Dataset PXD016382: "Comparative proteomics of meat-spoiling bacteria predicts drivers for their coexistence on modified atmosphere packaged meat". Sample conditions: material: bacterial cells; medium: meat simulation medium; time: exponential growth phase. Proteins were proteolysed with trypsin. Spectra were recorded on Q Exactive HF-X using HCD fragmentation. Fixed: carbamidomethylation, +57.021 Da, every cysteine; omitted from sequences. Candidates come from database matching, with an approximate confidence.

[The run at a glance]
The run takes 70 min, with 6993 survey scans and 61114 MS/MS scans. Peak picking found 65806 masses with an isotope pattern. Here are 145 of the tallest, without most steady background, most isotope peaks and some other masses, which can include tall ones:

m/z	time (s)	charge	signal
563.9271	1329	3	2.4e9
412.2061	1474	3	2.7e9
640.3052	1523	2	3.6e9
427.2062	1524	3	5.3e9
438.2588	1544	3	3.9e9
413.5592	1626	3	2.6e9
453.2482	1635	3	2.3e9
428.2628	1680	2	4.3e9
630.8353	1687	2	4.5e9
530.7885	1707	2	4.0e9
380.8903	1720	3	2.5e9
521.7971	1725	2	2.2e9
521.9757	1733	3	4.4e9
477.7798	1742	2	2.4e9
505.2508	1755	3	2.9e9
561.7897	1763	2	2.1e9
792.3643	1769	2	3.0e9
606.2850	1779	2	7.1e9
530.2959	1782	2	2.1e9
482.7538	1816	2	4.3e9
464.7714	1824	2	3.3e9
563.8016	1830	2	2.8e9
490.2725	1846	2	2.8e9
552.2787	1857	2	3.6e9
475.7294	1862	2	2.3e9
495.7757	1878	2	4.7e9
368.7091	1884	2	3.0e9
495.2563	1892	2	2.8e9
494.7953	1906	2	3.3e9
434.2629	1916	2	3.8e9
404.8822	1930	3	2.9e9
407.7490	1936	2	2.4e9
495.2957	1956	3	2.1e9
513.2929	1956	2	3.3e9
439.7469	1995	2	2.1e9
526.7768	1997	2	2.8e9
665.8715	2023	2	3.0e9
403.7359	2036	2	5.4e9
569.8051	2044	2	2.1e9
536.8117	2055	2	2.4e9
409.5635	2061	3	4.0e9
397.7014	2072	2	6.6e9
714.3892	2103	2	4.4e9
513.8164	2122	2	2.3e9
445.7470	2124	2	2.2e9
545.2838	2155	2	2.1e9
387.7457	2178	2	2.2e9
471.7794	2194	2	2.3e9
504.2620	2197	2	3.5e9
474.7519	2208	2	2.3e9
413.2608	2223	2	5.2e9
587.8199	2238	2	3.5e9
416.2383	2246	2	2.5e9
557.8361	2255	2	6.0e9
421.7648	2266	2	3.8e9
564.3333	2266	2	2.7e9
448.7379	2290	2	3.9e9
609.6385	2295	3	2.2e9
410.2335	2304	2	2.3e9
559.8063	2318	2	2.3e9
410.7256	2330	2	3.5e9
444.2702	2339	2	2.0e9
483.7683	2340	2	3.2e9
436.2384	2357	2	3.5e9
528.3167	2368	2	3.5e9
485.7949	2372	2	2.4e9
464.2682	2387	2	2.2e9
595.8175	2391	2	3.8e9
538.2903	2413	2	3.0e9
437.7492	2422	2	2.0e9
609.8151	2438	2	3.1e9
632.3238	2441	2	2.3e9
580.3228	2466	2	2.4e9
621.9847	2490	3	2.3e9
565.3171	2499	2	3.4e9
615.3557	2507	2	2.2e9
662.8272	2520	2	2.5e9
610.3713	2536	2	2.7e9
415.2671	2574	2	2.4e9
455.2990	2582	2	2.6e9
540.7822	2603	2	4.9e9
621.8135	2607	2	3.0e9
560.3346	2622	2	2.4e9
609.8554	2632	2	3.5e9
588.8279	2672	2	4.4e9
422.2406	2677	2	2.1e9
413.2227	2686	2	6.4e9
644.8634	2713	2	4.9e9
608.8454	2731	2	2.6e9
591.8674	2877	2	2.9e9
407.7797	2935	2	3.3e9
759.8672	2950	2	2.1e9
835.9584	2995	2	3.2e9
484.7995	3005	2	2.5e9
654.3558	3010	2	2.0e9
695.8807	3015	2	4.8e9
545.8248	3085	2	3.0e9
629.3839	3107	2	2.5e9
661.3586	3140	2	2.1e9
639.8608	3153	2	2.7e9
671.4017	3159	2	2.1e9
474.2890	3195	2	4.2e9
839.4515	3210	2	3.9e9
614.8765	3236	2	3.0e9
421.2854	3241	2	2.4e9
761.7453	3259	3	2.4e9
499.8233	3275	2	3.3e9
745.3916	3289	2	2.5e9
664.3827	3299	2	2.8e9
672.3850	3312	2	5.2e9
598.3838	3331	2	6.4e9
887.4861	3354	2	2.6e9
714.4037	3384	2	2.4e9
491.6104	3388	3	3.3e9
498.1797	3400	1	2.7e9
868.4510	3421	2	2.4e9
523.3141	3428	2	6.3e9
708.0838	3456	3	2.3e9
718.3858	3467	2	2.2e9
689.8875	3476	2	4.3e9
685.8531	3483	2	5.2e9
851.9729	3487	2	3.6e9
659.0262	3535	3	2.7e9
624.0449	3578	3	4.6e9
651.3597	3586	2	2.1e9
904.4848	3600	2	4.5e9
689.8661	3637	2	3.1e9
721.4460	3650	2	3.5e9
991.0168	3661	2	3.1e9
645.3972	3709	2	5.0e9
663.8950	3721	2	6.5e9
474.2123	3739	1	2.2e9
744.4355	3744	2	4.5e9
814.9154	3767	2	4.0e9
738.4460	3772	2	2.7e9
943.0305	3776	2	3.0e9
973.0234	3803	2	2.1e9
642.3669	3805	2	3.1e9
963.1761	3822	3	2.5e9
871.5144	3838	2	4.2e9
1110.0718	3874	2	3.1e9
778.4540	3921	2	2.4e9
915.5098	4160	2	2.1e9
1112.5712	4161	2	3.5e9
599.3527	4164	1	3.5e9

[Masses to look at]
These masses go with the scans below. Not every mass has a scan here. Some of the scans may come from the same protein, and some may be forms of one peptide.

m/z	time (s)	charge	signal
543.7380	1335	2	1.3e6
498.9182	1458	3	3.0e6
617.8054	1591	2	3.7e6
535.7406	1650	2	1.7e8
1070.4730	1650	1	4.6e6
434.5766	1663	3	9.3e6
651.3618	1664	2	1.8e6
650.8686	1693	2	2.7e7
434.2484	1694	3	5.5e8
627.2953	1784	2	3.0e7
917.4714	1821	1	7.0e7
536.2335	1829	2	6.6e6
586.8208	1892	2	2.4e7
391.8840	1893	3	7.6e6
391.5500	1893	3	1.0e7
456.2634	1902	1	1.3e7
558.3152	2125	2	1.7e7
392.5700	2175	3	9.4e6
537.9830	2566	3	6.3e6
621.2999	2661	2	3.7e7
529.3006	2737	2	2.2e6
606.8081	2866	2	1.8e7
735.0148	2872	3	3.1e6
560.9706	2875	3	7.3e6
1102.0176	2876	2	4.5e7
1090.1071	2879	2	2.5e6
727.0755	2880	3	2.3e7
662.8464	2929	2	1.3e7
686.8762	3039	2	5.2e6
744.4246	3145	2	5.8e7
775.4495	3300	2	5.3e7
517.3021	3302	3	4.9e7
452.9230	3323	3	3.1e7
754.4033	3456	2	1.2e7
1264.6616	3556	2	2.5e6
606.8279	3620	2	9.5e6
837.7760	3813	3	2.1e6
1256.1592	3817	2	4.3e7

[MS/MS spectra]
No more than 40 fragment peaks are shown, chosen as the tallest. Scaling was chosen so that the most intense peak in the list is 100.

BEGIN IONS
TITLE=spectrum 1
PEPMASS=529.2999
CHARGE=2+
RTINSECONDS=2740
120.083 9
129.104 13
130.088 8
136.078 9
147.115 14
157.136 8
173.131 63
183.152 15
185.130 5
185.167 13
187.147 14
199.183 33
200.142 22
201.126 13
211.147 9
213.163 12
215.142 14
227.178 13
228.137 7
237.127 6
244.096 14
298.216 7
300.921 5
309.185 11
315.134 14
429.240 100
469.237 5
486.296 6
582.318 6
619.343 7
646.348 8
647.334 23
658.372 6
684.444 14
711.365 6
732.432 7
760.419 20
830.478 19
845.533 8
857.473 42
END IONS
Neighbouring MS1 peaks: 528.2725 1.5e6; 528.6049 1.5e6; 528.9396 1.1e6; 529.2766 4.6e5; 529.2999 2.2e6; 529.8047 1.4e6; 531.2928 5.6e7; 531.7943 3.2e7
Top candidate: SIPLEELEK (99%)
Protein: Holliday junction resolvase RecU (recU, A0A7Z8G490)
Peak identities: y1+ (147.115), y5+ (647.334), y6+ (760.419), y7+ (857.473), y7++ (429.240), b2+ (201.126), y1-H2O+ (129.104), y1-NH3+ (130.088), a2+ (173.131), int. IP-CO (183.152), int. IP (211.147), int. PLEE (469.237), int. PLEEL (582.318), int. PLEELE (711.365)

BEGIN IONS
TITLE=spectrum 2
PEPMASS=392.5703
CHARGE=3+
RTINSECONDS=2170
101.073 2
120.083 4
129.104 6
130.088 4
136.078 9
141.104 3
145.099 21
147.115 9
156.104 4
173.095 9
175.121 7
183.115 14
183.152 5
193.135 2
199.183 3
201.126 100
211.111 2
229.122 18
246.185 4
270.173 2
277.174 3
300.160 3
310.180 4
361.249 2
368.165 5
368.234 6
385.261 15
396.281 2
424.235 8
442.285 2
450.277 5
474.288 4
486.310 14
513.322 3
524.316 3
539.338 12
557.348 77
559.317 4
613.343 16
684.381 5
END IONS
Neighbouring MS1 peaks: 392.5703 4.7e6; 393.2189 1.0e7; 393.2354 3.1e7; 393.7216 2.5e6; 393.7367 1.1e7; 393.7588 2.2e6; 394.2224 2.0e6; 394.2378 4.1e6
Top candidate: EVGRPITLYK (90%)
Protein: Transcriptional regulatory protein (MX635_01510, A0AAW8R5P9)
Peak identities: y1+ (147.115), y2+ (310.180), y4+ (524.316), b2+ (229.122), y1-H2O+ (129.104), y1-NH3+ (130.088), b2-H2O+ (211.111), b4-H2O+ (424.235), a2+ (201.126), Y immonium (136.078)

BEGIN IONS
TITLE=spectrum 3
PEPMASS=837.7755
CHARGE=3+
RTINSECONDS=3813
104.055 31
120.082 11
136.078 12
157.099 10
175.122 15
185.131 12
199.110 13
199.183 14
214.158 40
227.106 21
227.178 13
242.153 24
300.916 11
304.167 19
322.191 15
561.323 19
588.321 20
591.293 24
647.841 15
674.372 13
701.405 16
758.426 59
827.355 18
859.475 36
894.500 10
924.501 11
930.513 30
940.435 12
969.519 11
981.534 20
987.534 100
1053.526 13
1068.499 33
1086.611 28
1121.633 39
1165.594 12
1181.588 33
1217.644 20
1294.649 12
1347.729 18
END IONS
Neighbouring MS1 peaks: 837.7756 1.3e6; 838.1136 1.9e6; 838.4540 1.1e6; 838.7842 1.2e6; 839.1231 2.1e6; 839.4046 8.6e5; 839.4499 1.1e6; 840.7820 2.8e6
Top candidate: QIPEEQDIDLIMVGATGLNAVER (99%)
Protein: Universal stress protein (MX635_04995, A0AAW8RC87)
Peak identities: y1+ (175.122), y2+ (304.167), y5+ (588.321), y6+ (701.405), y7+ (758.426), y8+ (859.475), y9+ (930.513), y10+ (987.534), y11+ (1086.611), y12+ (1217.644), b2+ (242.153), b9+ (1068.499), b10+ (1181.588), y10-H2O+ (969.519), a2+ (214.158), int. VG (157.099), int. PE-CO (199.110), int. LI-CO (199.183), int. PE (227.106), int. LI (227.178), M immonium (104.055)

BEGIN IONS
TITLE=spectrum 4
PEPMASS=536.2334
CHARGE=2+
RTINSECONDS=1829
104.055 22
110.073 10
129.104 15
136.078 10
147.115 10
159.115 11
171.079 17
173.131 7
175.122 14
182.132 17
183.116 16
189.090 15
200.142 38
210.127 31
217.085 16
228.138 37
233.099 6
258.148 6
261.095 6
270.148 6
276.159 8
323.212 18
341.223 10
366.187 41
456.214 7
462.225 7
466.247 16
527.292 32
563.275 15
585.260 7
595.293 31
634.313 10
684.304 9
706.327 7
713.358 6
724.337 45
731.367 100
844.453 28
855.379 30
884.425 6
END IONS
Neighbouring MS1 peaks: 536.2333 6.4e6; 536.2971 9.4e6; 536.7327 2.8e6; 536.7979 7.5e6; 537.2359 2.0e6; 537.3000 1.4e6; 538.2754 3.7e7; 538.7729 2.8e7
Top candidate: N[Deamidated]TMEEYQR (95%)
Protein: Universal stress protein (MX635_04995, A0AAW8RC87)
Peak identities: y1+ (175.122), y3+ (466.247), y4+ (595.293), y5+ (724.337), y6+ (855.379), b2+ (217.085), y5-H2O+ (706.327), a2+ (189.090), M immonium (104.055), Y immonium (136.078)

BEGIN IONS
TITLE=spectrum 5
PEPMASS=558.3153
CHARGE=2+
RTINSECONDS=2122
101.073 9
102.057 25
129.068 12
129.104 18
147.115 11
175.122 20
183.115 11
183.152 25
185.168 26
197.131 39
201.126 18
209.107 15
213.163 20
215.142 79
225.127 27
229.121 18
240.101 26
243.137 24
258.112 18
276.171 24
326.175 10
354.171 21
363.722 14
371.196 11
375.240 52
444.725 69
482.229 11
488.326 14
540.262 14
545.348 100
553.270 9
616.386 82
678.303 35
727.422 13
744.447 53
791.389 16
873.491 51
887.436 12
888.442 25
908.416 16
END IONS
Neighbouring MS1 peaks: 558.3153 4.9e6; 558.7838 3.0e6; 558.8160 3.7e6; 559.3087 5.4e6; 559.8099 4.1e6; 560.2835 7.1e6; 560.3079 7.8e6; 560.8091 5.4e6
Top candidate: ELEQAGIVTR (99%)
Protein: Transcriptional regulator (CKN69_13060, A0A4R9CGL8)
Peak identities: y1+ (175.122), y2+ (276.171), y3+ (375.240), y4+ (488.326), y5+ (545.348), y6+ (616.386), y7+ (744.447), y8+ (873.491), b2+ (243.137), y7-NH3+ (727.422), y7-H2O++ (363.722), b2-H2O+ (225.127), b3-H2O+ (354.171), b4-H2O+ (482.229), b5-H2O+ (553.270), a1+ (102.057), a2+ (215.142), int. AG (129.068), int. VT-H2O (183.115), int. IV-CO (185.168), int. VT (201.126), int. IV (213.163), int. EQ-H2O (240.101), int. EQ (258.112), int. LEQ (371.196), Q immonium (101.073)
Probable co-eluting peptide: LDPIDEETGK, charge 2, m/z 558.78; its peaks: y1+ (147.115), b2+ (229.121), b3+ (326.175), y6+ (678.303), y7+ (791.389), y8+ (888.442)

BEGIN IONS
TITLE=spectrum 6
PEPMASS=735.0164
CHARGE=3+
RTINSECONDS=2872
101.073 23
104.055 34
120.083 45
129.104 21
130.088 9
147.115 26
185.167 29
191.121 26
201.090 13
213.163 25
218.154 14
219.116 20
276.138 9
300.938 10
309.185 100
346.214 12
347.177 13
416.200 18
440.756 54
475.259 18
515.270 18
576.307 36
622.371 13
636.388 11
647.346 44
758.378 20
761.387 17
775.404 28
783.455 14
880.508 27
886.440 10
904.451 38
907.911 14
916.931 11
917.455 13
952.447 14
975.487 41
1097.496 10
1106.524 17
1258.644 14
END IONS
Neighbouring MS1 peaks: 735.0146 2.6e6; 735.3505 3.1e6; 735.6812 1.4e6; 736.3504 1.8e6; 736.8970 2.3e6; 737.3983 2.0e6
Top candidate: AFQSVSSFDGAMAEQATEQAK (99%)
Protein: Universal stress protein (MX635_04995, A0AAW8RC87)
Peak identities: y1+ (147.115), y2+ (218.154), y3+ (346.214), y4+ (475.259), y5+ (576.307), y6+ (647.346), y7+ (775.404), y8+ (904.451), y9+ (975.487), y10+ (1106.524), b2+ (219.116), b3+ (347.177), b11+ (1097.496), y1-H2O+ (129.104), y1-NH3+ (130.088), y7-NH3+ (758.378), y8-H2O+ (886.440), b4-H2O+ (416.200), b5-H2O+ (515.270), a2+ (191.121), int. AE (201.090), int. FQ (276.138), Q immonium (101.073), M immonium (104.055), F immonium (120.083)

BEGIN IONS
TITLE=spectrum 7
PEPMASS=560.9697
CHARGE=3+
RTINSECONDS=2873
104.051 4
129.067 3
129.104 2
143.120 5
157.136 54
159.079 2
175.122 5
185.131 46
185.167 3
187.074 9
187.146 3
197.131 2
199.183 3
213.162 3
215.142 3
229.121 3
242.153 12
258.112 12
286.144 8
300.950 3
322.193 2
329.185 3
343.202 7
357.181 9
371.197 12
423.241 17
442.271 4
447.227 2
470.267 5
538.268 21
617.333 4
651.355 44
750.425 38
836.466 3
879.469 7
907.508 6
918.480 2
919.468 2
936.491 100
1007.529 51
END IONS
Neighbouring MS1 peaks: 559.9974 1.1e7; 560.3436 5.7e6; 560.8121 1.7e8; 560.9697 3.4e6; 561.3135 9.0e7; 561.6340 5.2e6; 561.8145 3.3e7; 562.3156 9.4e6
Top candidate: LDKFFNVGQLSEQR (60%)
Protein: Transcriptional regulatory protein (MX635_01510, A0AAW8R5P9), if the peptide is right
Peak identities: y1+ (175.122), b2+ (229.121), b5+ (651.355)

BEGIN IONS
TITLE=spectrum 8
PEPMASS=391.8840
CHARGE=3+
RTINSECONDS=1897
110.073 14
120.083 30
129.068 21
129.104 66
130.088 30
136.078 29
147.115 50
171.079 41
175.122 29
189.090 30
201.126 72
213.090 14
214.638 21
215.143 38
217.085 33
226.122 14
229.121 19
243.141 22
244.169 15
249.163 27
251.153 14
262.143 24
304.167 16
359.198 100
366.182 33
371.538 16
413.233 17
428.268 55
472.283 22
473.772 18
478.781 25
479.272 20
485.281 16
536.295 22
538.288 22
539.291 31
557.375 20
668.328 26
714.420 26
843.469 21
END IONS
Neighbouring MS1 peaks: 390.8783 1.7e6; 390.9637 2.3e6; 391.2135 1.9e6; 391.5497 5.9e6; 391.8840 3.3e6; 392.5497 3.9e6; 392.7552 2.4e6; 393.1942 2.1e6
Top candidate: TDLENKLPDK isolated at M+1 (99%)
Protein: Universal stress protein (MX635_04995, A0AAW8RC87)
Peak identities: y1+ (147.115), y2+ (262.143), y3+ (359.198), y4+ (472.283), y6+ (714.420), y7+ (843.469), y8++ (478.781), y9++ (536.295), b2+ (217.085), y1-H2O+ (129.104), y1-NH3+ (130.088), y7-H2O++ (413.233), a2+ (189.090), int. LENK (485.281)

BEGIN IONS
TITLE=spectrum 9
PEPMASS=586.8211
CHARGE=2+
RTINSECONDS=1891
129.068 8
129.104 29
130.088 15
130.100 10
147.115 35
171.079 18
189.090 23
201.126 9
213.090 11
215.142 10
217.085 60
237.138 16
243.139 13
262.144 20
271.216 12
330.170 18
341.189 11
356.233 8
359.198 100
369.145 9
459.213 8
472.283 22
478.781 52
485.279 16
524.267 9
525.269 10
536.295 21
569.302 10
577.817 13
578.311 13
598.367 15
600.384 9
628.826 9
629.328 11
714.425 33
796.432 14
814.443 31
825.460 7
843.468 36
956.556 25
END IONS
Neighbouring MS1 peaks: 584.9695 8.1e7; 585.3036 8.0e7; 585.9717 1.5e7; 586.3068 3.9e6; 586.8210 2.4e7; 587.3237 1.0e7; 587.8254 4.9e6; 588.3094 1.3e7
Top candidate: TDLENKLPDK (99%)
Protein: Universal stress protein (MX635_04995, A0AAW8RC87)
Peak identities: y1+ (147.115), y2+ (262.144), y3+ (359.198), y4+ (472.283), y5+ (600.384), y6+ (714.425), y7+ (843.468), y8+ (956.556), y8++ (478.781), y9++ (536.295), b2+ (217.085), b3+ (330.170), b4+ (459.213), b7+ (814.443), y1-H2O+ (129.104), y1-NH3+ (130.088), y3-H2O+ (341.189), y7-H2O+ (825.460), b7-H2O+ (796.432), a2+ (189.090), parent-H2O++ (577.817), parent-NH3++ (578.311), int. PD (213.090), int. LE-CO (215.142), int. LE (243.139), int. NKL (356.233), int. LENK (485.279)

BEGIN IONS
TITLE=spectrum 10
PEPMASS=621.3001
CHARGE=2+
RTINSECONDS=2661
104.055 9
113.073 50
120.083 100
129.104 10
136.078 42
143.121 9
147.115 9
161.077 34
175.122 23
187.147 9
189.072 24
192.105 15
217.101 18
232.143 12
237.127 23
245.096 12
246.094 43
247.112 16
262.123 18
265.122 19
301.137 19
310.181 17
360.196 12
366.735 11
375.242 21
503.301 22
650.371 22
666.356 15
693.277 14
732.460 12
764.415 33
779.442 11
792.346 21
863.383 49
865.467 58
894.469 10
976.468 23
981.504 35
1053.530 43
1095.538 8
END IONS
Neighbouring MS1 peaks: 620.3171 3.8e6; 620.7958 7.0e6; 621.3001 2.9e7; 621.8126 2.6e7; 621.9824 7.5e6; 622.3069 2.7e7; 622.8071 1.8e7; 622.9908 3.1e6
Top candidate: GMGMTNFQSIR (99%)
Protein: ABC transporter permease (CKN69_10935, A0A2R8A0P7)
Peak identities: y1+ (175.122), y3+ (375.242), y4+ (503.301), y5+ (650.371), y6+ (764.415), y7+ (865.467), y9+ (1053.530), b2+ (189.072), b3+ (246.094), a2+ (161.077), M immonium (104.055), F immonium (120.083)
Probable co-eluting peptide: FNSDINLEYK, charge 2, m/z 621.81; its peaks: y1+ (147.115), b2+ (262.123), y2+ (310.181), y5+ (666.356), y6+ (779.442), y7+ (894.469), y8+ (981.504)

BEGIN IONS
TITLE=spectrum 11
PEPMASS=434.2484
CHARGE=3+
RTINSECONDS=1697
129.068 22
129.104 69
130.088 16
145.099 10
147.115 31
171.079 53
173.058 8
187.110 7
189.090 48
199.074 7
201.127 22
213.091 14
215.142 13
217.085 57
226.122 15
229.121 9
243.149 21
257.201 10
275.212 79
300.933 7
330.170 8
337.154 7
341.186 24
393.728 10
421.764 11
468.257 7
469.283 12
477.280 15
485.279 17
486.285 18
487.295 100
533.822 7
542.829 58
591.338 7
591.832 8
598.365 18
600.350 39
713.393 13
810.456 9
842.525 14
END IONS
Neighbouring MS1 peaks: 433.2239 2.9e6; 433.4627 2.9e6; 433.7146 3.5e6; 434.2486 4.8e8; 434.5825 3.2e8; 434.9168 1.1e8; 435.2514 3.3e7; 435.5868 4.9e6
Relative to scan 9, this peptide measures about 128.10 Da heavier. Recurring here: that scan's b2+, b3+ and y1+. Shifted by that mass, divided by the ion's charge: that scan's y3+ to 487.295 (y4+ here), y6+ to 842.525 (y7+ here), y8++ to 542.829 (y9++ here).
Top candidate: TDLENKLPDKK (99%)
Protein: Universal stress protein (MX635_04995, A0AAW8RC87)
Peak identities: y1+ (147.115), y2+ (275.212), y4+ (487.295), y7+ (842.525), y7++ (421.764), y8++ (486.285), y9++ (542.829), b2+ (217.085), b3+ (330.170), y1-H2O+ (129.104), y1-NH3+ (130.088), y2-H2O+ (257.201), y3-NH3++ (187.110), y4-H2O+ (469.283), y8-H2O++ (477.280), y9-H2O++ (533.822), y10-H2O++ (591.338), y10-NH3++ (591.832), b2-H2O+ (199.074), a2+ (189.090), int. DL-CO (201.127), int. PD (213.091), int. DL (229.121), int. NK (243.149), int. PDK (341.186), int. LENK (485.279)

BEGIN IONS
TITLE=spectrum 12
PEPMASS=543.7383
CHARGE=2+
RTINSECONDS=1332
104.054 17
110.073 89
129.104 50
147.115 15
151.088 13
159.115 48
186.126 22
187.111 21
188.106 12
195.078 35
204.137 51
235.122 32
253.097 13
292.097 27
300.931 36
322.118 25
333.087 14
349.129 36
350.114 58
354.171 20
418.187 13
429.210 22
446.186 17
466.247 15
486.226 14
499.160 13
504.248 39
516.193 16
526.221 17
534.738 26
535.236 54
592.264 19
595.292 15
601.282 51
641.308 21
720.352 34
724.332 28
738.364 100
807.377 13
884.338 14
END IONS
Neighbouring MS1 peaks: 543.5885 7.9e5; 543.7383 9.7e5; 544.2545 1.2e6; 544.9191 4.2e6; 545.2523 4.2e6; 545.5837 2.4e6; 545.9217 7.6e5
Against scan 4, this peptide measures about 15.01 Da heavier. Shared peaks include scan 4's y3+, y4+ and y5+.
Top candidate: NTM[Oxidation]EEYQR (90%)
Protein: Universal stress protein (MX635_04995, A0AAW8RC87)
Peak identities: y3+ (466.247), y4+ (595.292), y5+ (724.332), a2+ (188.106), M immonium (104.054)

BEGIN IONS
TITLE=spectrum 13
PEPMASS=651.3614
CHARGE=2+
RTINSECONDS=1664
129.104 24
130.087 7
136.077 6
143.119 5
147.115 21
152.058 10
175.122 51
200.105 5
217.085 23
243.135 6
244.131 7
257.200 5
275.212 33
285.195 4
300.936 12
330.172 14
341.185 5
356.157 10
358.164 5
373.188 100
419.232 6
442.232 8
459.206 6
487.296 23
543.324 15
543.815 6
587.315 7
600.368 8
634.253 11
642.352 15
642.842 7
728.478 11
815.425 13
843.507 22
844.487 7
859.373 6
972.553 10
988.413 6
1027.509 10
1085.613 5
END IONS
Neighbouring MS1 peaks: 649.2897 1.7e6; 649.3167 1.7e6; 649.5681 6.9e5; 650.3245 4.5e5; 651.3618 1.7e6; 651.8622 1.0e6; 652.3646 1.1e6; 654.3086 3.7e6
Relative to scan 11, the neutral mass is about 0.98 Da heavier. Recurring here: that scan's b2+, b3+, y1+, y2+ and y4+. Moved by the same mass, divided by the ion's charge: scan 11's y7+ to 843.507, y9++ to 543.324.
Top candidate: TDLEN[Deamidated]KLPDKK (99%)
Protein: Universal stress protein (MX635_04995, A0AAW8RC87)
Peak identities: y1+ (147.115), y2+ (275.212), y4+ (487.296), y6+ (728.478), y7+ (843.507), y8+ (972.553), y9++ (543.324), b2+ (217.085), b3+ (330.172), b7+ (815.425), b9+ (1027.509), y1-H2O+ (129.104), y1-NH3+ (130.087), y2-H2O+ (257.200), parent-H2O++ (642.352), parent-NH3++ (642.842), int. N[Deamidated]K (244.131), int. PDK (341.185), int. DLE (358.164)

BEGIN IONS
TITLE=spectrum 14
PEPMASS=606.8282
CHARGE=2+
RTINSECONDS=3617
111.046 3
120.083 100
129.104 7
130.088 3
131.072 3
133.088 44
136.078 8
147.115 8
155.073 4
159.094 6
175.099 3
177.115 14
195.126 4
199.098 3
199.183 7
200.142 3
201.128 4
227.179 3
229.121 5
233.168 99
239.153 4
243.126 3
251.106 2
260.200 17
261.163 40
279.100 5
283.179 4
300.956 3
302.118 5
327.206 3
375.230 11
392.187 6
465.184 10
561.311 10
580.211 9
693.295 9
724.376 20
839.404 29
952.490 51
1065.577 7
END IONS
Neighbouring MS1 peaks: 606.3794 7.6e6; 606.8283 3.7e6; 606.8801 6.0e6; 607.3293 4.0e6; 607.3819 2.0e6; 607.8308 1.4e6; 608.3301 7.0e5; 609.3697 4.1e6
Top candidate: FLIDYWDLK (99%)
Protein: Holliday junction resolvase RecU (recU, A0A7Z8G490)
Peak identities: y1+ (147.115), y2+ (260.200), y3+ (375.230), y4+ (561.311), y5+ (724.376), y6+ (839.404), y7+ (952.490), y8+ (1065.577), b2+ (261.163), y1-H2O+ (129.104), y1-NH3+ (130.088), a2+ (233.168), int. LI-CO (199.183), int. LI (227.179), int. ID (229.121), int. DY-CO (251.106), int. DY (279.100), int. WD (302.118), int. IDY (392.187), int. DYW (465.184), int. DYWD (580.211), F immonium (120.083), Y immonium (136.078), W immonium (159.094)

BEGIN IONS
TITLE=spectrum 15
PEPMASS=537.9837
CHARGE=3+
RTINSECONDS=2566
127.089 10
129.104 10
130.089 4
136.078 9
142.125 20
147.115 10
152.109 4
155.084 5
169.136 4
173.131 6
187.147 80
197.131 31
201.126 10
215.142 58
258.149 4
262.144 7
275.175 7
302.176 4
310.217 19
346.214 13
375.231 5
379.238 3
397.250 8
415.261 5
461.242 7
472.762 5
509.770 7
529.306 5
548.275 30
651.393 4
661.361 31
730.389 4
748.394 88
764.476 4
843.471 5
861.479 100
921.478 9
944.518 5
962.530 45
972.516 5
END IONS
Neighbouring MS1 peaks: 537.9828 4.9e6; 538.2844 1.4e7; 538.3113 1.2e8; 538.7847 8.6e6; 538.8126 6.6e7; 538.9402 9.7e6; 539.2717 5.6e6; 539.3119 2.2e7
Top candidate: KPTPVQIVQVDYPK (60%) or ISPTRLDRGIEQVK (10%)
Protein: Holliday junction resolvase RecU (recU, A0A7Z8G490), if the peptide is right
Peak identities, assuming the first: y1+ (147.115), b6+ (651.393), b7+ (764.476), y1-NH3+ (130.089), y8-NH3+ (944.518), y8-NH3++ (472.762), Y immonium (136.078)

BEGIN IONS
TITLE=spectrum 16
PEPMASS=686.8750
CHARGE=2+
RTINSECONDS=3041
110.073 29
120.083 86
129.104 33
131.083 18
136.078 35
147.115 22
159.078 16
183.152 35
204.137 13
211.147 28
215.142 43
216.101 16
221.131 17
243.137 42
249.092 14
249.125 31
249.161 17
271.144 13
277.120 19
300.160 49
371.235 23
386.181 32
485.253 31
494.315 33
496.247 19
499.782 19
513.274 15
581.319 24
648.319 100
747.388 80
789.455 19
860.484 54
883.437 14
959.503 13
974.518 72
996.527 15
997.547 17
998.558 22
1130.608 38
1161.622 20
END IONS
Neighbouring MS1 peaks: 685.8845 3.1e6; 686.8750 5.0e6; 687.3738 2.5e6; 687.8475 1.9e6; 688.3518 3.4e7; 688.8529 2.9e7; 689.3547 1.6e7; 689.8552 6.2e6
Top candidate: M[Oxidation]TFEQILPHLK (45%)
Protein: DUF2829 domain-containing protein (CKN69_03220, A0A2R7ZQX8), if the peptide is right
Peak identities: y1+ (147.115), y4+ (494.315), b2+ (249.092), H immonium (110.073), F immonium (120.083)

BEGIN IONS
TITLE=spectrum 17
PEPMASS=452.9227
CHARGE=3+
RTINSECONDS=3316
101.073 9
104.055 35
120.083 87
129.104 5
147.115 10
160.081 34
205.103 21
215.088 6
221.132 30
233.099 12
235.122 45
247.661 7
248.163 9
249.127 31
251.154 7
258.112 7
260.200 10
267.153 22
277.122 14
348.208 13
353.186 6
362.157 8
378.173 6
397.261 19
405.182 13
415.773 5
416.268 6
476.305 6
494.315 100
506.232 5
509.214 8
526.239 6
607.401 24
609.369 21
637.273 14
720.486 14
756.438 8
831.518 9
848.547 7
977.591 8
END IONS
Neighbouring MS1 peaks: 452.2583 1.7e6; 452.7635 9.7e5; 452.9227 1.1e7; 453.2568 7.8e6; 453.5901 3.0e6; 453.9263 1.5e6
Top candidate: MTFEQILPHLK (99%)
Protein: DUF2829 domain-containing protein (CKN69_03220, A0A2R7ZQX8)
Peak identities: y1+ (147.115), y2+ (260.200), y3+ (397.261), y4+ (494.315), y4++ (247.661), y5+ (607.401), y6+ (720.486), y7+ (848.547), y8+ (977.591), b2+ (233.099), b4+ (509.214), b5+ (637.273), y1-H2O+ (129.104), y4-H2O+ (476.305), y7-NH3+ (831.518), y7-NH3++ (416.268), b2-H2O+ (215.088), b3-H2O+ (362.157), a2+ (205.103), int. TF-CO (221.132), int. PH (235.122), int. TF (249.127), int. HL (251.154), int. EQ (258.112), int. FE (277.122), int. LPH (348.208), int. TFE (378.173), int. FEQ (405.182), int. TFEQ (506.232), Q immonium (101.073), M immonium (104.055), F immonium (120.083)

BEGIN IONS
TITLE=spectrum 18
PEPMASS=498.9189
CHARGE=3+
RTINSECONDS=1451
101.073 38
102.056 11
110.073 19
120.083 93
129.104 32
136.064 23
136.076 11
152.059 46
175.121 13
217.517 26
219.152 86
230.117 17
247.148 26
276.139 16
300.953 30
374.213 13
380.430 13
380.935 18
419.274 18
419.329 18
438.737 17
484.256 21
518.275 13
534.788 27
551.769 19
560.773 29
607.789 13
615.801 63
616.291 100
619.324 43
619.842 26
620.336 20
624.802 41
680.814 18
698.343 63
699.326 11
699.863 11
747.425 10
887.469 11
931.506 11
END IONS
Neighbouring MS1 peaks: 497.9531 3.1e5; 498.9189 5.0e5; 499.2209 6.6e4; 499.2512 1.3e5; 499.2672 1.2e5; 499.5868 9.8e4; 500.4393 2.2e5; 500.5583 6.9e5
Top candidate: VFQEDEKTNQTR (99%)
Protein: Transcriptional regulatory protein (MX635_01510, A0AAW8R5P9)
Peak identities: y1+ (175.121), y4+ (518.275), y5+ (619.324), y6+ (747.425), y6++ (374.213), y7++ (438.737), y9++ (560.773), y10++ (624.802), y11++ (698.343), b2+ (247.148), y9-H2O++ (551.769), y10-H2O++ (615.801), y10-NH3++ (616.291), a2+ (219.152), int. QT (230.117), int. FQ (276.139), Q immonium (101.073), E immonium (102.056), F immonium (120.083)

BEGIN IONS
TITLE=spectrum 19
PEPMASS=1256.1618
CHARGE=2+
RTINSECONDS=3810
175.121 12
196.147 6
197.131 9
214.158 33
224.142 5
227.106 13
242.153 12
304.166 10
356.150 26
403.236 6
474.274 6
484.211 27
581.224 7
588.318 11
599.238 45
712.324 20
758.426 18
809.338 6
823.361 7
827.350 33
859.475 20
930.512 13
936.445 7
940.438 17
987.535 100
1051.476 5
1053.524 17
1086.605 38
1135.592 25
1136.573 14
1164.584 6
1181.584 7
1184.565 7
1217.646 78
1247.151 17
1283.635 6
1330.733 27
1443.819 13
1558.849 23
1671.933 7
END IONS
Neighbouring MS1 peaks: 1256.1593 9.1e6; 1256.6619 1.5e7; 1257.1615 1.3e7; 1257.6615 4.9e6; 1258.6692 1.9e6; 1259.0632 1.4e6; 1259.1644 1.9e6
The same neutral mass as scan 3, at another charge and at about the same time. Recurring here: scan 3's y2+, y5+, y7+, y8+, y9+, y10+, y11+ and y12+.
Top candidate: QIPEEQDIDLIMVGATGLNAVER (98%)
Protein: Universal stress protein (MX635_04995, A0AAW8RC87)
Peak identities: y1+ (175.121), y2+ (304.166), y3+ (403.236), y4+ (474.274), y5+ (588.318), y7+ (758.426), y8+ (859.475), y9+ (930.512), y10+ (987.535), y11+ (1086.605), y12+ (1217.646), y13+ (1330.733), y14+ (1443.819), y15+ (1558.849), y16+ (1671.933), y21++ (1135.592), b2+ (242.153), b10+ (1181.584), b2-H2O+ (224.142), b7-NH3+ (823.361), b8-NH3+ (936.445), b9-NH3+ (1051.476), a2+ (214.158), parent-H2O++ (1247.151), int. PE (227.106), int. PEE (356.150), int. PEEQ (484.211), int. PEEQD (599.238), int. PEEQDI (712.324)

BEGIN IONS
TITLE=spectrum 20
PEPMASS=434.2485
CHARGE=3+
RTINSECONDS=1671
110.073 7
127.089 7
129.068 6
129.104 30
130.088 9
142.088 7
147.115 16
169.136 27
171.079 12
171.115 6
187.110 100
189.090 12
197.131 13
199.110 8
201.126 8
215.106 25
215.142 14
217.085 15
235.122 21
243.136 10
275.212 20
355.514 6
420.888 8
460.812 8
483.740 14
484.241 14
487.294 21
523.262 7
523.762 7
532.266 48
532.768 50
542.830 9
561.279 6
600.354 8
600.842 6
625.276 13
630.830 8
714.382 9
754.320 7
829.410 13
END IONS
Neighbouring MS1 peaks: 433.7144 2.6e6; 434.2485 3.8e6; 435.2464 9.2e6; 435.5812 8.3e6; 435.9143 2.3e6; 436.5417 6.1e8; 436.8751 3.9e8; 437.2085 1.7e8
Same precursor as scan 11 and at about the same time. The peaks in common include scan 11's b2+, y1+, y2+, y4+ and y9++.
Top candidate: TDLENKLPDKK (90%)
Protein: Universal stress protein (MX635_04995, A0AAW8RC87)
Peak identities: y1+ (147.115), y2+ (275.212), y4+ (487.294), y9++ (542.830), b2+ (217.085), y1-H2O+ (129.104), y1-NH3+ (130.088), y3-NH3++ (187.110), a2+ (189.090)

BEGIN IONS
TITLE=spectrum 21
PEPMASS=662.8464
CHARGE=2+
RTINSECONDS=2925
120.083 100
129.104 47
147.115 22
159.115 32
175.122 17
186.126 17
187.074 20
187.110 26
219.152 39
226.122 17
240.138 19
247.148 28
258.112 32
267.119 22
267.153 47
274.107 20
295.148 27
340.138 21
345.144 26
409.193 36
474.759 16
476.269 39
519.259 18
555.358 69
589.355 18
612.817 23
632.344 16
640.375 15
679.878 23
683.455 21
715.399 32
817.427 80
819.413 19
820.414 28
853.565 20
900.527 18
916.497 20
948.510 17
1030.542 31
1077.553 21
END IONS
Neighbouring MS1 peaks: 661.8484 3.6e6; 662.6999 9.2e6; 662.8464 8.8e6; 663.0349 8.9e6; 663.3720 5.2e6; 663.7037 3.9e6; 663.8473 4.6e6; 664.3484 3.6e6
Top candidate: FFNVGQLSEQR (99%)
Protein: Transcriptional regulatory protein (MX635_01510, A0AAW8R5P9)
Peak identities: y1+ (175.122), y4+ (519.259), y5+ (632.344), y7+ (817.427), y8+ (916.497), y9+ (1030.542), b2+ (295.148), b3+ (409.193), a2+ (267.153), int. SEQ (345.144), F immonium (120.083)

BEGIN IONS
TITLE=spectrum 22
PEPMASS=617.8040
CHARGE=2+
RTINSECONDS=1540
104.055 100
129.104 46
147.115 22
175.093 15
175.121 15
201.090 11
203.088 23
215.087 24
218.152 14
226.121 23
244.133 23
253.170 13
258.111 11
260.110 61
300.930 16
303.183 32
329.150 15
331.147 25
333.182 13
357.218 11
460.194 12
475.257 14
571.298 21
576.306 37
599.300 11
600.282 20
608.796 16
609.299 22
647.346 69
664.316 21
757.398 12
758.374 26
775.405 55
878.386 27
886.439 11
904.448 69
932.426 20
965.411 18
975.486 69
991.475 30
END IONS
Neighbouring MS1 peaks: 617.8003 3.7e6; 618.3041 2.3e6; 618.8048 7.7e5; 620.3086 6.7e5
Against scan 6, this peptide measures about 968.43 Da lighter. Shared peaks include scan 6's y1+, y2+, y4+, y5+, y6+, y7+, y8+ and y9+.
Top candidate: GAMAEQATEQAK (90%)
Protein: Universal stress protein (MX635_04995, A0AAW8RC87)
Peak identities: y1+ (147.115), y2+ (218.152), y4+ (475.257), y5+ (576.306), y6+ (647.346), y7+ (775.405), y8+ (904.448), y9+ (975.486), b3+ (260.110), b4+ (331.147), b5+ (460.194), y1-H2O+ (129.104), y7-H2O+ (757.398), y7-NH3+ (758.374), y8-H2O+ (886.439), parent-H2O++ (608.796), int. AM-CO (175.093), int. AE (201.090), int. AM (203.088), int. EQ (258.111), int. AEQ (329.150), M immonium (104.055), parent-H2O++ M+1 (609.299)

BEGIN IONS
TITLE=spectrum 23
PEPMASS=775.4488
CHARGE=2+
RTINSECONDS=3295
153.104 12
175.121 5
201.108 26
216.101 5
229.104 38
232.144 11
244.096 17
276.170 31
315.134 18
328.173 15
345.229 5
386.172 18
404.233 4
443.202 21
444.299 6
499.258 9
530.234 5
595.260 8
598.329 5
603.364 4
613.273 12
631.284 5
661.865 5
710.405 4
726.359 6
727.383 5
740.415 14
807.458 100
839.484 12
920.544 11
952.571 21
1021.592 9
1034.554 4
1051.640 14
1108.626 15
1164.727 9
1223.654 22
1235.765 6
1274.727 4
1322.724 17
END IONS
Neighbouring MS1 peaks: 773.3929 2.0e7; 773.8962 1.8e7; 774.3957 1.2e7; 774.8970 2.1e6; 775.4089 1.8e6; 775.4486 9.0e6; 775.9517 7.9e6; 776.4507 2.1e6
Top candidate: NEAALVLVHVIDTR (99%)
Protein: Universal stress protein (MX635_04995, A0AAW8RC87)
Peak identities: y1+ (175.121), y2+ (276.170), y6+ (740.415), y7+ (839.484), y8+ (952.571), y9+ (1051.640), y10+ (1164.727), y11+ (1235.765), b2+ (244.096), b3+ (315.134), b4+ (386.172), b5+ (499.258), b6+ (598.329), b12+ (1274.727), a2+ (216.101)

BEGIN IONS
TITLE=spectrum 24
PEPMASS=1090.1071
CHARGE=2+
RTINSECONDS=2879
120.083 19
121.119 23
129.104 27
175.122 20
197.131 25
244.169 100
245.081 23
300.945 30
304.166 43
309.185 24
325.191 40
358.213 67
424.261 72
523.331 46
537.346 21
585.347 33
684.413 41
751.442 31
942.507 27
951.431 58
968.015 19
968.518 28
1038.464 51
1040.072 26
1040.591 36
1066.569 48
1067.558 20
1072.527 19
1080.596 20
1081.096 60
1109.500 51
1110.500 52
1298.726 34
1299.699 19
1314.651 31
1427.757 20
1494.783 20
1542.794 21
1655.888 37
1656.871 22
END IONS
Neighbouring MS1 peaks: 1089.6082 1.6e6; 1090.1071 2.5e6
Top candidate: VPVQVLDESGNKLDVNINPK isolated at M+1 (98%)
Protein: CdaR family protein (MX635_07785, A0AAW8R9F7)
Peak identities: y2+ (244.169), y3+ (358.213), y5+ (585.347), y6+ (684.413), y12+ (1298.726), y13+ (1427.757), y14+ (1542.794), y15+ (1655.888), y19++ (1040.072), b2+ (197.131), b4+ (424.261), b5+ (523.331), b7+ (751.442), b14+ (1494.783), b18++ (968.015), y1-H2O+ (129.104), parent-H2O++ (1080.596), parent-NH3++ (1081.096), int. DE (245.081), int. PVQ (325.191), int. PVQVL (537.346), b18++ M+1 (968.518)

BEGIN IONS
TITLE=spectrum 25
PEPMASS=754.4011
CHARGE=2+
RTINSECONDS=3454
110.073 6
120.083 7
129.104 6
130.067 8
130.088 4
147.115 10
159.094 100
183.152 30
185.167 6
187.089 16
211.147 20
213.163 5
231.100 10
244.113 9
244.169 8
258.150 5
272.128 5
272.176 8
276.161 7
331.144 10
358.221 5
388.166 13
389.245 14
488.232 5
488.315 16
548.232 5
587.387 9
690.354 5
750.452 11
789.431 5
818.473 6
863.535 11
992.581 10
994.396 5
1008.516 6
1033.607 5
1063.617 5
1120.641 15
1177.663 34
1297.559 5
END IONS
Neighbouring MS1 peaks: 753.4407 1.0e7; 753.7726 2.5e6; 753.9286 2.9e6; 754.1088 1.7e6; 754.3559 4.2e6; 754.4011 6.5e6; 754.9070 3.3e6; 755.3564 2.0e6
Top candidate: SGWGGAELYVVLEK (99%)
Protein: DUF2829 domain-containing protein (CKN69_03220, A0A2R7ZQX8)
Peak identities: y1+ (147.115), y2+ (276.161), y3+ (389.245), y4+ (488.315), y5+ (587.387), y6+ (750.452), y7+ (863.535), y8+ (992.581), y9+ (1063.617), y10+ (1120.641), y11+ (1177.663), b3+ (331.144), b4+ (388.166), y1-H2O+ (129.104), y1-NH3+ (130.088), y2-H2O+ (258.150), int. VL-CO (185.167), int. VL (213.163), int. GW (244.113), W immonium (159.094)

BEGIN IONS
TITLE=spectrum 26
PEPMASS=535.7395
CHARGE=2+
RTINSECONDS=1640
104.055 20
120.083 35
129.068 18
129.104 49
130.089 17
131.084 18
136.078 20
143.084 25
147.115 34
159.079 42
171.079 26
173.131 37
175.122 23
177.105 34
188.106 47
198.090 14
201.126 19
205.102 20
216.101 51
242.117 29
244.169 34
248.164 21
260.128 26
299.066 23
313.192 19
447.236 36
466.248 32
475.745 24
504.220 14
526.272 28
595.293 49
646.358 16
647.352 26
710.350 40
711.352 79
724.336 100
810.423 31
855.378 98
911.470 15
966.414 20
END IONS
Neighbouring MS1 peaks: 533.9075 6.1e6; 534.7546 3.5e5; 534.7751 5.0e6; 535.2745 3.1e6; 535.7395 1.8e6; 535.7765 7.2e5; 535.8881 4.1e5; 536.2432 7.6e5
Compared with scan 4, the neutral mass is about 0.99 Da lighter. Recurring here: that scan's y1+, y3+, y4+, y5+ and y6+. Shifted by that mass: that scan's b2+ to 216.101.
Top candidate: NTMEEYQR (99%)
Protein: Universal stress protein (MX635_04995, A0AAW8RC87)
Peak identities: y1+ (175.122), y3+ (466.248), y4+ (595.293), y5+ (724.336), y6+ (855.378), b2+ (216.101), b2-H2O+ (198.090), a2+ (188.106), M immonium (104.055), Y immonium (136.078)

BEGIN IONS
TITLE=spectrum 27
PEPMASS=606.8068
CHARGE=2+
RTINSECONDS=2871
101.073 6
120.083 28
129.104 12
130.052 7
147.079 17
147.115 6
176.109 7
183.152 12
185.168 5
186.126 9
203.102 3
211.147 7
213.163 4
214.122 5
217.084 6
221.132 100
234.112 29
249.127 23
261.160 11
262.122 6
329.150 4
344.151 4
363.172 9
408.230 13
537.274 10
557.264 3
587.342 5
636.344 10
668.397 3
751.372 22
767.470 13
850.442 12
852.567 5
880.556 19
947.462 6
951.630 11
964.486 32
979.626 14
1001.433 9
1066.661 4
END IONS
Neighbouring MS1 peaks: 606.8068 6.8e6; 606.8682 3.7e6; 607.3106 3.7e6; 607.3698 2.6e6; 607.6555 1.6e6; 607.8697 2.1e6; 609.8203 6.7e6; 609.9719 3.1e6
Top candidate: TFNVDVEFNK (99%)
Protein: CdaR family protein (MX635_07785, A0AAW8R9F7)
Peak identities: y1+ (147.115), y2+ (261.160), y3+ (408.230), y4+ (537.274), y5+ (636.344), y6+ (751.372), y7+ (850.442), y8+ (964.486), b2+ (249.127), b3+ (363.172), y1-H2O+ (129.104), y8-NH3+ (947.462), a2+ (221.132), int. NV-CO (186.126), int. NV (214.122), int. FN (262.122), int. NVD (329.150), int. DVE (344.151), F immonium (120.083)
Probable co-eluting peptide: VLRPAMVIVSQ, charge 2, m/z 606.87; its peaks: y1+ (147.079), b2+ (213.163), y2+ (234.112), b6+ (668.397), b7+ (767.470), b8+ (880.556), b9+ (979.626), b10+ (1066.661)

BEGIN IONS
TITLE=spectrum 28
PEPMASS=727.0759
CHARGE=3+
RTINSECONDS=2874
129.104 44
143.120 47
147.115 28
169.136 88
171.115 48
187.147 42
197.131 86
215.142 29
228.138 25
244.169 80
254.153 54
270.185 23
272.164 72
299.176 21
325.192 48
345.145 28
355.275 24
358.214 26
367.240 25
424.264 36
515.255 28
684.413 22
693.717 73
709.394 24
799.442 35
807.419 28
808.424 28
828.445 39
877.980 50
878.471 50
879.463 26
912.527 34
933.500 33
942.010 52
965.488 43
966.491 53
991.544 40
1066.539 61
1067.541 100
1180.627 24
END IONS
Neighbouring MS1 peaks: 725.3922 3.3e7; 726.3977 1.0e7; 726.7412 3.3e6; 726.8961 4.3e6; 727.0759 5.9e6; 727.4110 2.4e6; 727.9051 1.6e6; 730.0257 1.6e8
Top candidate: VPVQVLDESGNKLDVNINPK isolated at M+1 (99%)
Protein: CdaR family protein (MX635_07785, A0AAW8R9F7)
Peak identities: y1+ (147.115), y2+ (244.169), y3+ (358.214), y6+ (684.413), y7+ (799.442), y8+ (912.527), y15++ (828.445), y16++ (877.980), y17++ (942.010), y18++ (991.544), y19+++ (693.717), b2+ (197.131), b4+ (424.264), y1-H2O+ (129.104), y17-NH3++ (933.500), a2+ (169.136), int. PVQ (325.192)

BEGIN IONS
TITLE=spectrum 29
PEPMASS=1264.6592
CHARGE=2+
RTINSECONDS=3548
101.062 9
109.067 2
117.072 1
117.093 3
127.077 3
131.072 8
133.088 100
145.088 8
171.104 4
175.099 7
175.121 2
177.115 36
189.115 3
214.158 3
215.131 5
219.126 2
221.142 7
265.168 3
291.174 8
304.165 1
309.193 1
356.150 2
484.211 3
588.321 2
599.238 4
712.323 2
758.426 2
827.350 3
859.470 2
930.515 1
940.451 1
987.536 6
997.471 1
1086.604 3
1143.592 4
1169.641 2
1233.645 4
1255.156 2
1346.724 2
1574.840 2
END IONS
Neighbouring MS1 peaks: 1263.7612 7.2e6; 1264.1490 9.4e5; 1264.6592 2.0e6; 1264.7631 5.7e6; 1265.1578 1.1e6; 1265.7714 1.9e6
Top candidate: QIPEEQDIDLIM[Oxidation]VGATGLNAVER isolated at M+1 (90%)
Protein: Universal stress protein (MX635_04995, A0AAW8RC87)
Peak identities: y1+ (175.121), y2+ (304.165), y5+ (588.321), y7+ (758.426), y8+ (859.470), y9+ (930.515), y10+ (987.536), y11+ (1086.604), y12+ (1233.645), y13+ (1346.724), y15+ (1574.840), y21++ (1143.592), y12-CH4SO+ (1169.641), a2+ (214.158), parent-H2O++ (1255.156)

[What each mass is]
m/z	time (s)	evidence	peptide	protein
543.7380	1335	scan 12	NTM[Oxidation]EEYQR	Universal stress protein (A0AAW8RC87)
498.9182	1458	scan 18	VFQEDEKTNQTR	Transcriptional regulatory protein (A0AAW8R5P9)
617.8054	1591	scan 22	GAMAEQATEQAK	Universal stress protein (A0AAW8RC87)
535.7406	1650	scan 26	NTMEEYQR	Universal stress protein (A0AAW8RC87)
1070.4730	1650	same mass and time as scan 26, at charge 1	NTMEEYQR	Universal stress protein (A0AAW8RC87)
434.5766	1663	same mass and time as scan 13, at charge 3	TDLEN[Deamidated]KLPDKK	Universal stress protein (A0AAW8RC87)
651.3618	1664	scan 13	TDLEN[Deamidated]KLPDKK	Universal stress protein (A0AAW8RC87)
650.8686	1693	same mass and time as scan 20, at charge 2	TDLENKLPDKK	Universal stress protein (A0AAW8RC87)
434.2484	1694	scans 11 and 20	TDLENKLPDKK	Universal stress protein (A0AAW8RC87)
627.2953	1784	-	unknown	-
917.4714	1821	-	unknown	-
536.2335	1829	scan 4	N[Deamidated]TMEEYQR	Universal stress protein (A0AAW8RC87)
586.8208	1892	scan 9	TDLENKLPDK	Universal stress protein (A0AAW8RC87)
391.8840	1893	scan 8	TDLENKLPDK isolated at M+1	Universal stress protein (A0AAW8RC87)
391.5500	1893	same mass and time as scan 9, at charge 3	TDLENKLPDK	Universal stress protein (A0AAW8RC87)
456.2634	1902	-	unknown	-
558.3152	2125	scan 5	ELEQAGIVTR	Transcriptional regulator (A0A4R9CGL8)
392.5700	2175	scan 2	EVGRPITLYK	Transcriptional regulatory protein (A0AAW8R5P9)
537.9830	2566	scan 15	KPTPVQIVQVDYPK (uncertain)	recU, if the peptide is right
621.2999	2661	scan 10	GMGMTNFQSIR	ABC transporter permease (A0A2R8A0P7)
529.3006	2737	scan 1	SIPLEELEK	recU
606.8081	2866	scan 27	TFNVDVEFNK	CdaR family protein (A0AAW8R9F7)
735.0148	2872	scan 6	AFQSVSSFDGAMAEQATEQAK	Universal stress protein (A0AAW8RC87)
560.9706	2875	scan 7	LDKFFNVGQLSEQR (uncertain)	Transcriptional regulatory protein (A0AAW8R5P9), if the peptide is right
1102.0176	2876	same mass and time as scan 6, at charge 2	AFQSVSSFDGAMAEQATEQAK	Universal stress protein (A0AAW8RC87)
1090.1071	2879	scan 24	VPVQVLDESGNKLDVNINPK isolated at M+1	CdaR family protein (A0AAW8R9F7)
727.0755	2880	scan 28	VPVQVLDESGNKLDVNINPK isolated at M+1	CdaR family protein (A0AAW8R9F7)
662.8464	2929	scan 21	FFNVGQLSEQR	Transcriptional regulatory protein (A0AAW8R5P9)
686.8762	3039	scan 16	M[Oxidation]TFEQILPHLK (only a guess)	DUF2829 domain-containing protein (A0A2R7ZQX8), if the peptide is right
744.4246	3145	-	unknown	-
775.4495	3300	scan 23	NEAALVLVHVIDTR	Universal stress protein (A0AAW8RC87)
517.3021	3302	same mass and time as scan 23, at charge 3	NEAALVLVHVIDTR	Universal stress protein (A0AAW8RC87)
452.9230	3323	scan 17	MTFEQILPHLK	DUF2829 domain-containing protein (A0A2R7ZQX8)
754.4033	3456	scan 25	SGWGGAELYVVLEK	DUF2829 domain-containing protein (A0A2R7ZQX8)
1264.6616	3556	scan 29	QIPEEQDIDLIM[Oxidation]VGATGLNAVER isolated at M+1	Universal stress protein (A0AAW8RC87)
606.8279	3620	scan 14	FLIDYWDLK	recU
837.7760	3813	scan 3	QIPEEQDIDLIMVGATGLNAVER	Universal stress protein (A0AAW8RC87)
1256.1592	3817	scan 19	QIPEEQDIDLIMVGATGLNAVER	Universal stress protein (A0AAW8RC87)

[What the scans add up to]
- Scans 1 and 14: 2 peptides of Holliday junction resolvase RecU (recU, A0A7Z8G490). These scans cover residues 155-163 and 170-178 of its 215 residues. Scan 15 may belong here too.
- Scans 2, 18 and 21: 3 peptides of Transcriptional regulatory protein (MX635_01510, A0AAW8R5P9). These scans cover residues 124-135, 139-149 and 217-226 of its 239 residues. Scan 7 may belong here too.
- Scans 3, 4, 6, 8, 9, 11, 12, 13, 19, 20, 22, 23, 26 and 29: 7 peptides of Universal stress protein (MX635_04995, A0AAW8RC87). These scans cover residues 32-74, 100-122 and 145-155 of its 157 residues.
- Scans 17 and 25: 2 peptides of DUF2829 domain-containing protein (CKN69_03220, A0A2R7ZQX8). These scans cover residues 1-11 and 19-32 of its 73 residues. Scan 16 may belong here too.
- Scans 24, 27 and 28: 2 peptides of CdaR family protein (MX635_07785, A0AAW8R9F7). These scans cover residues 143-152 and 204-223 of its 377 residues.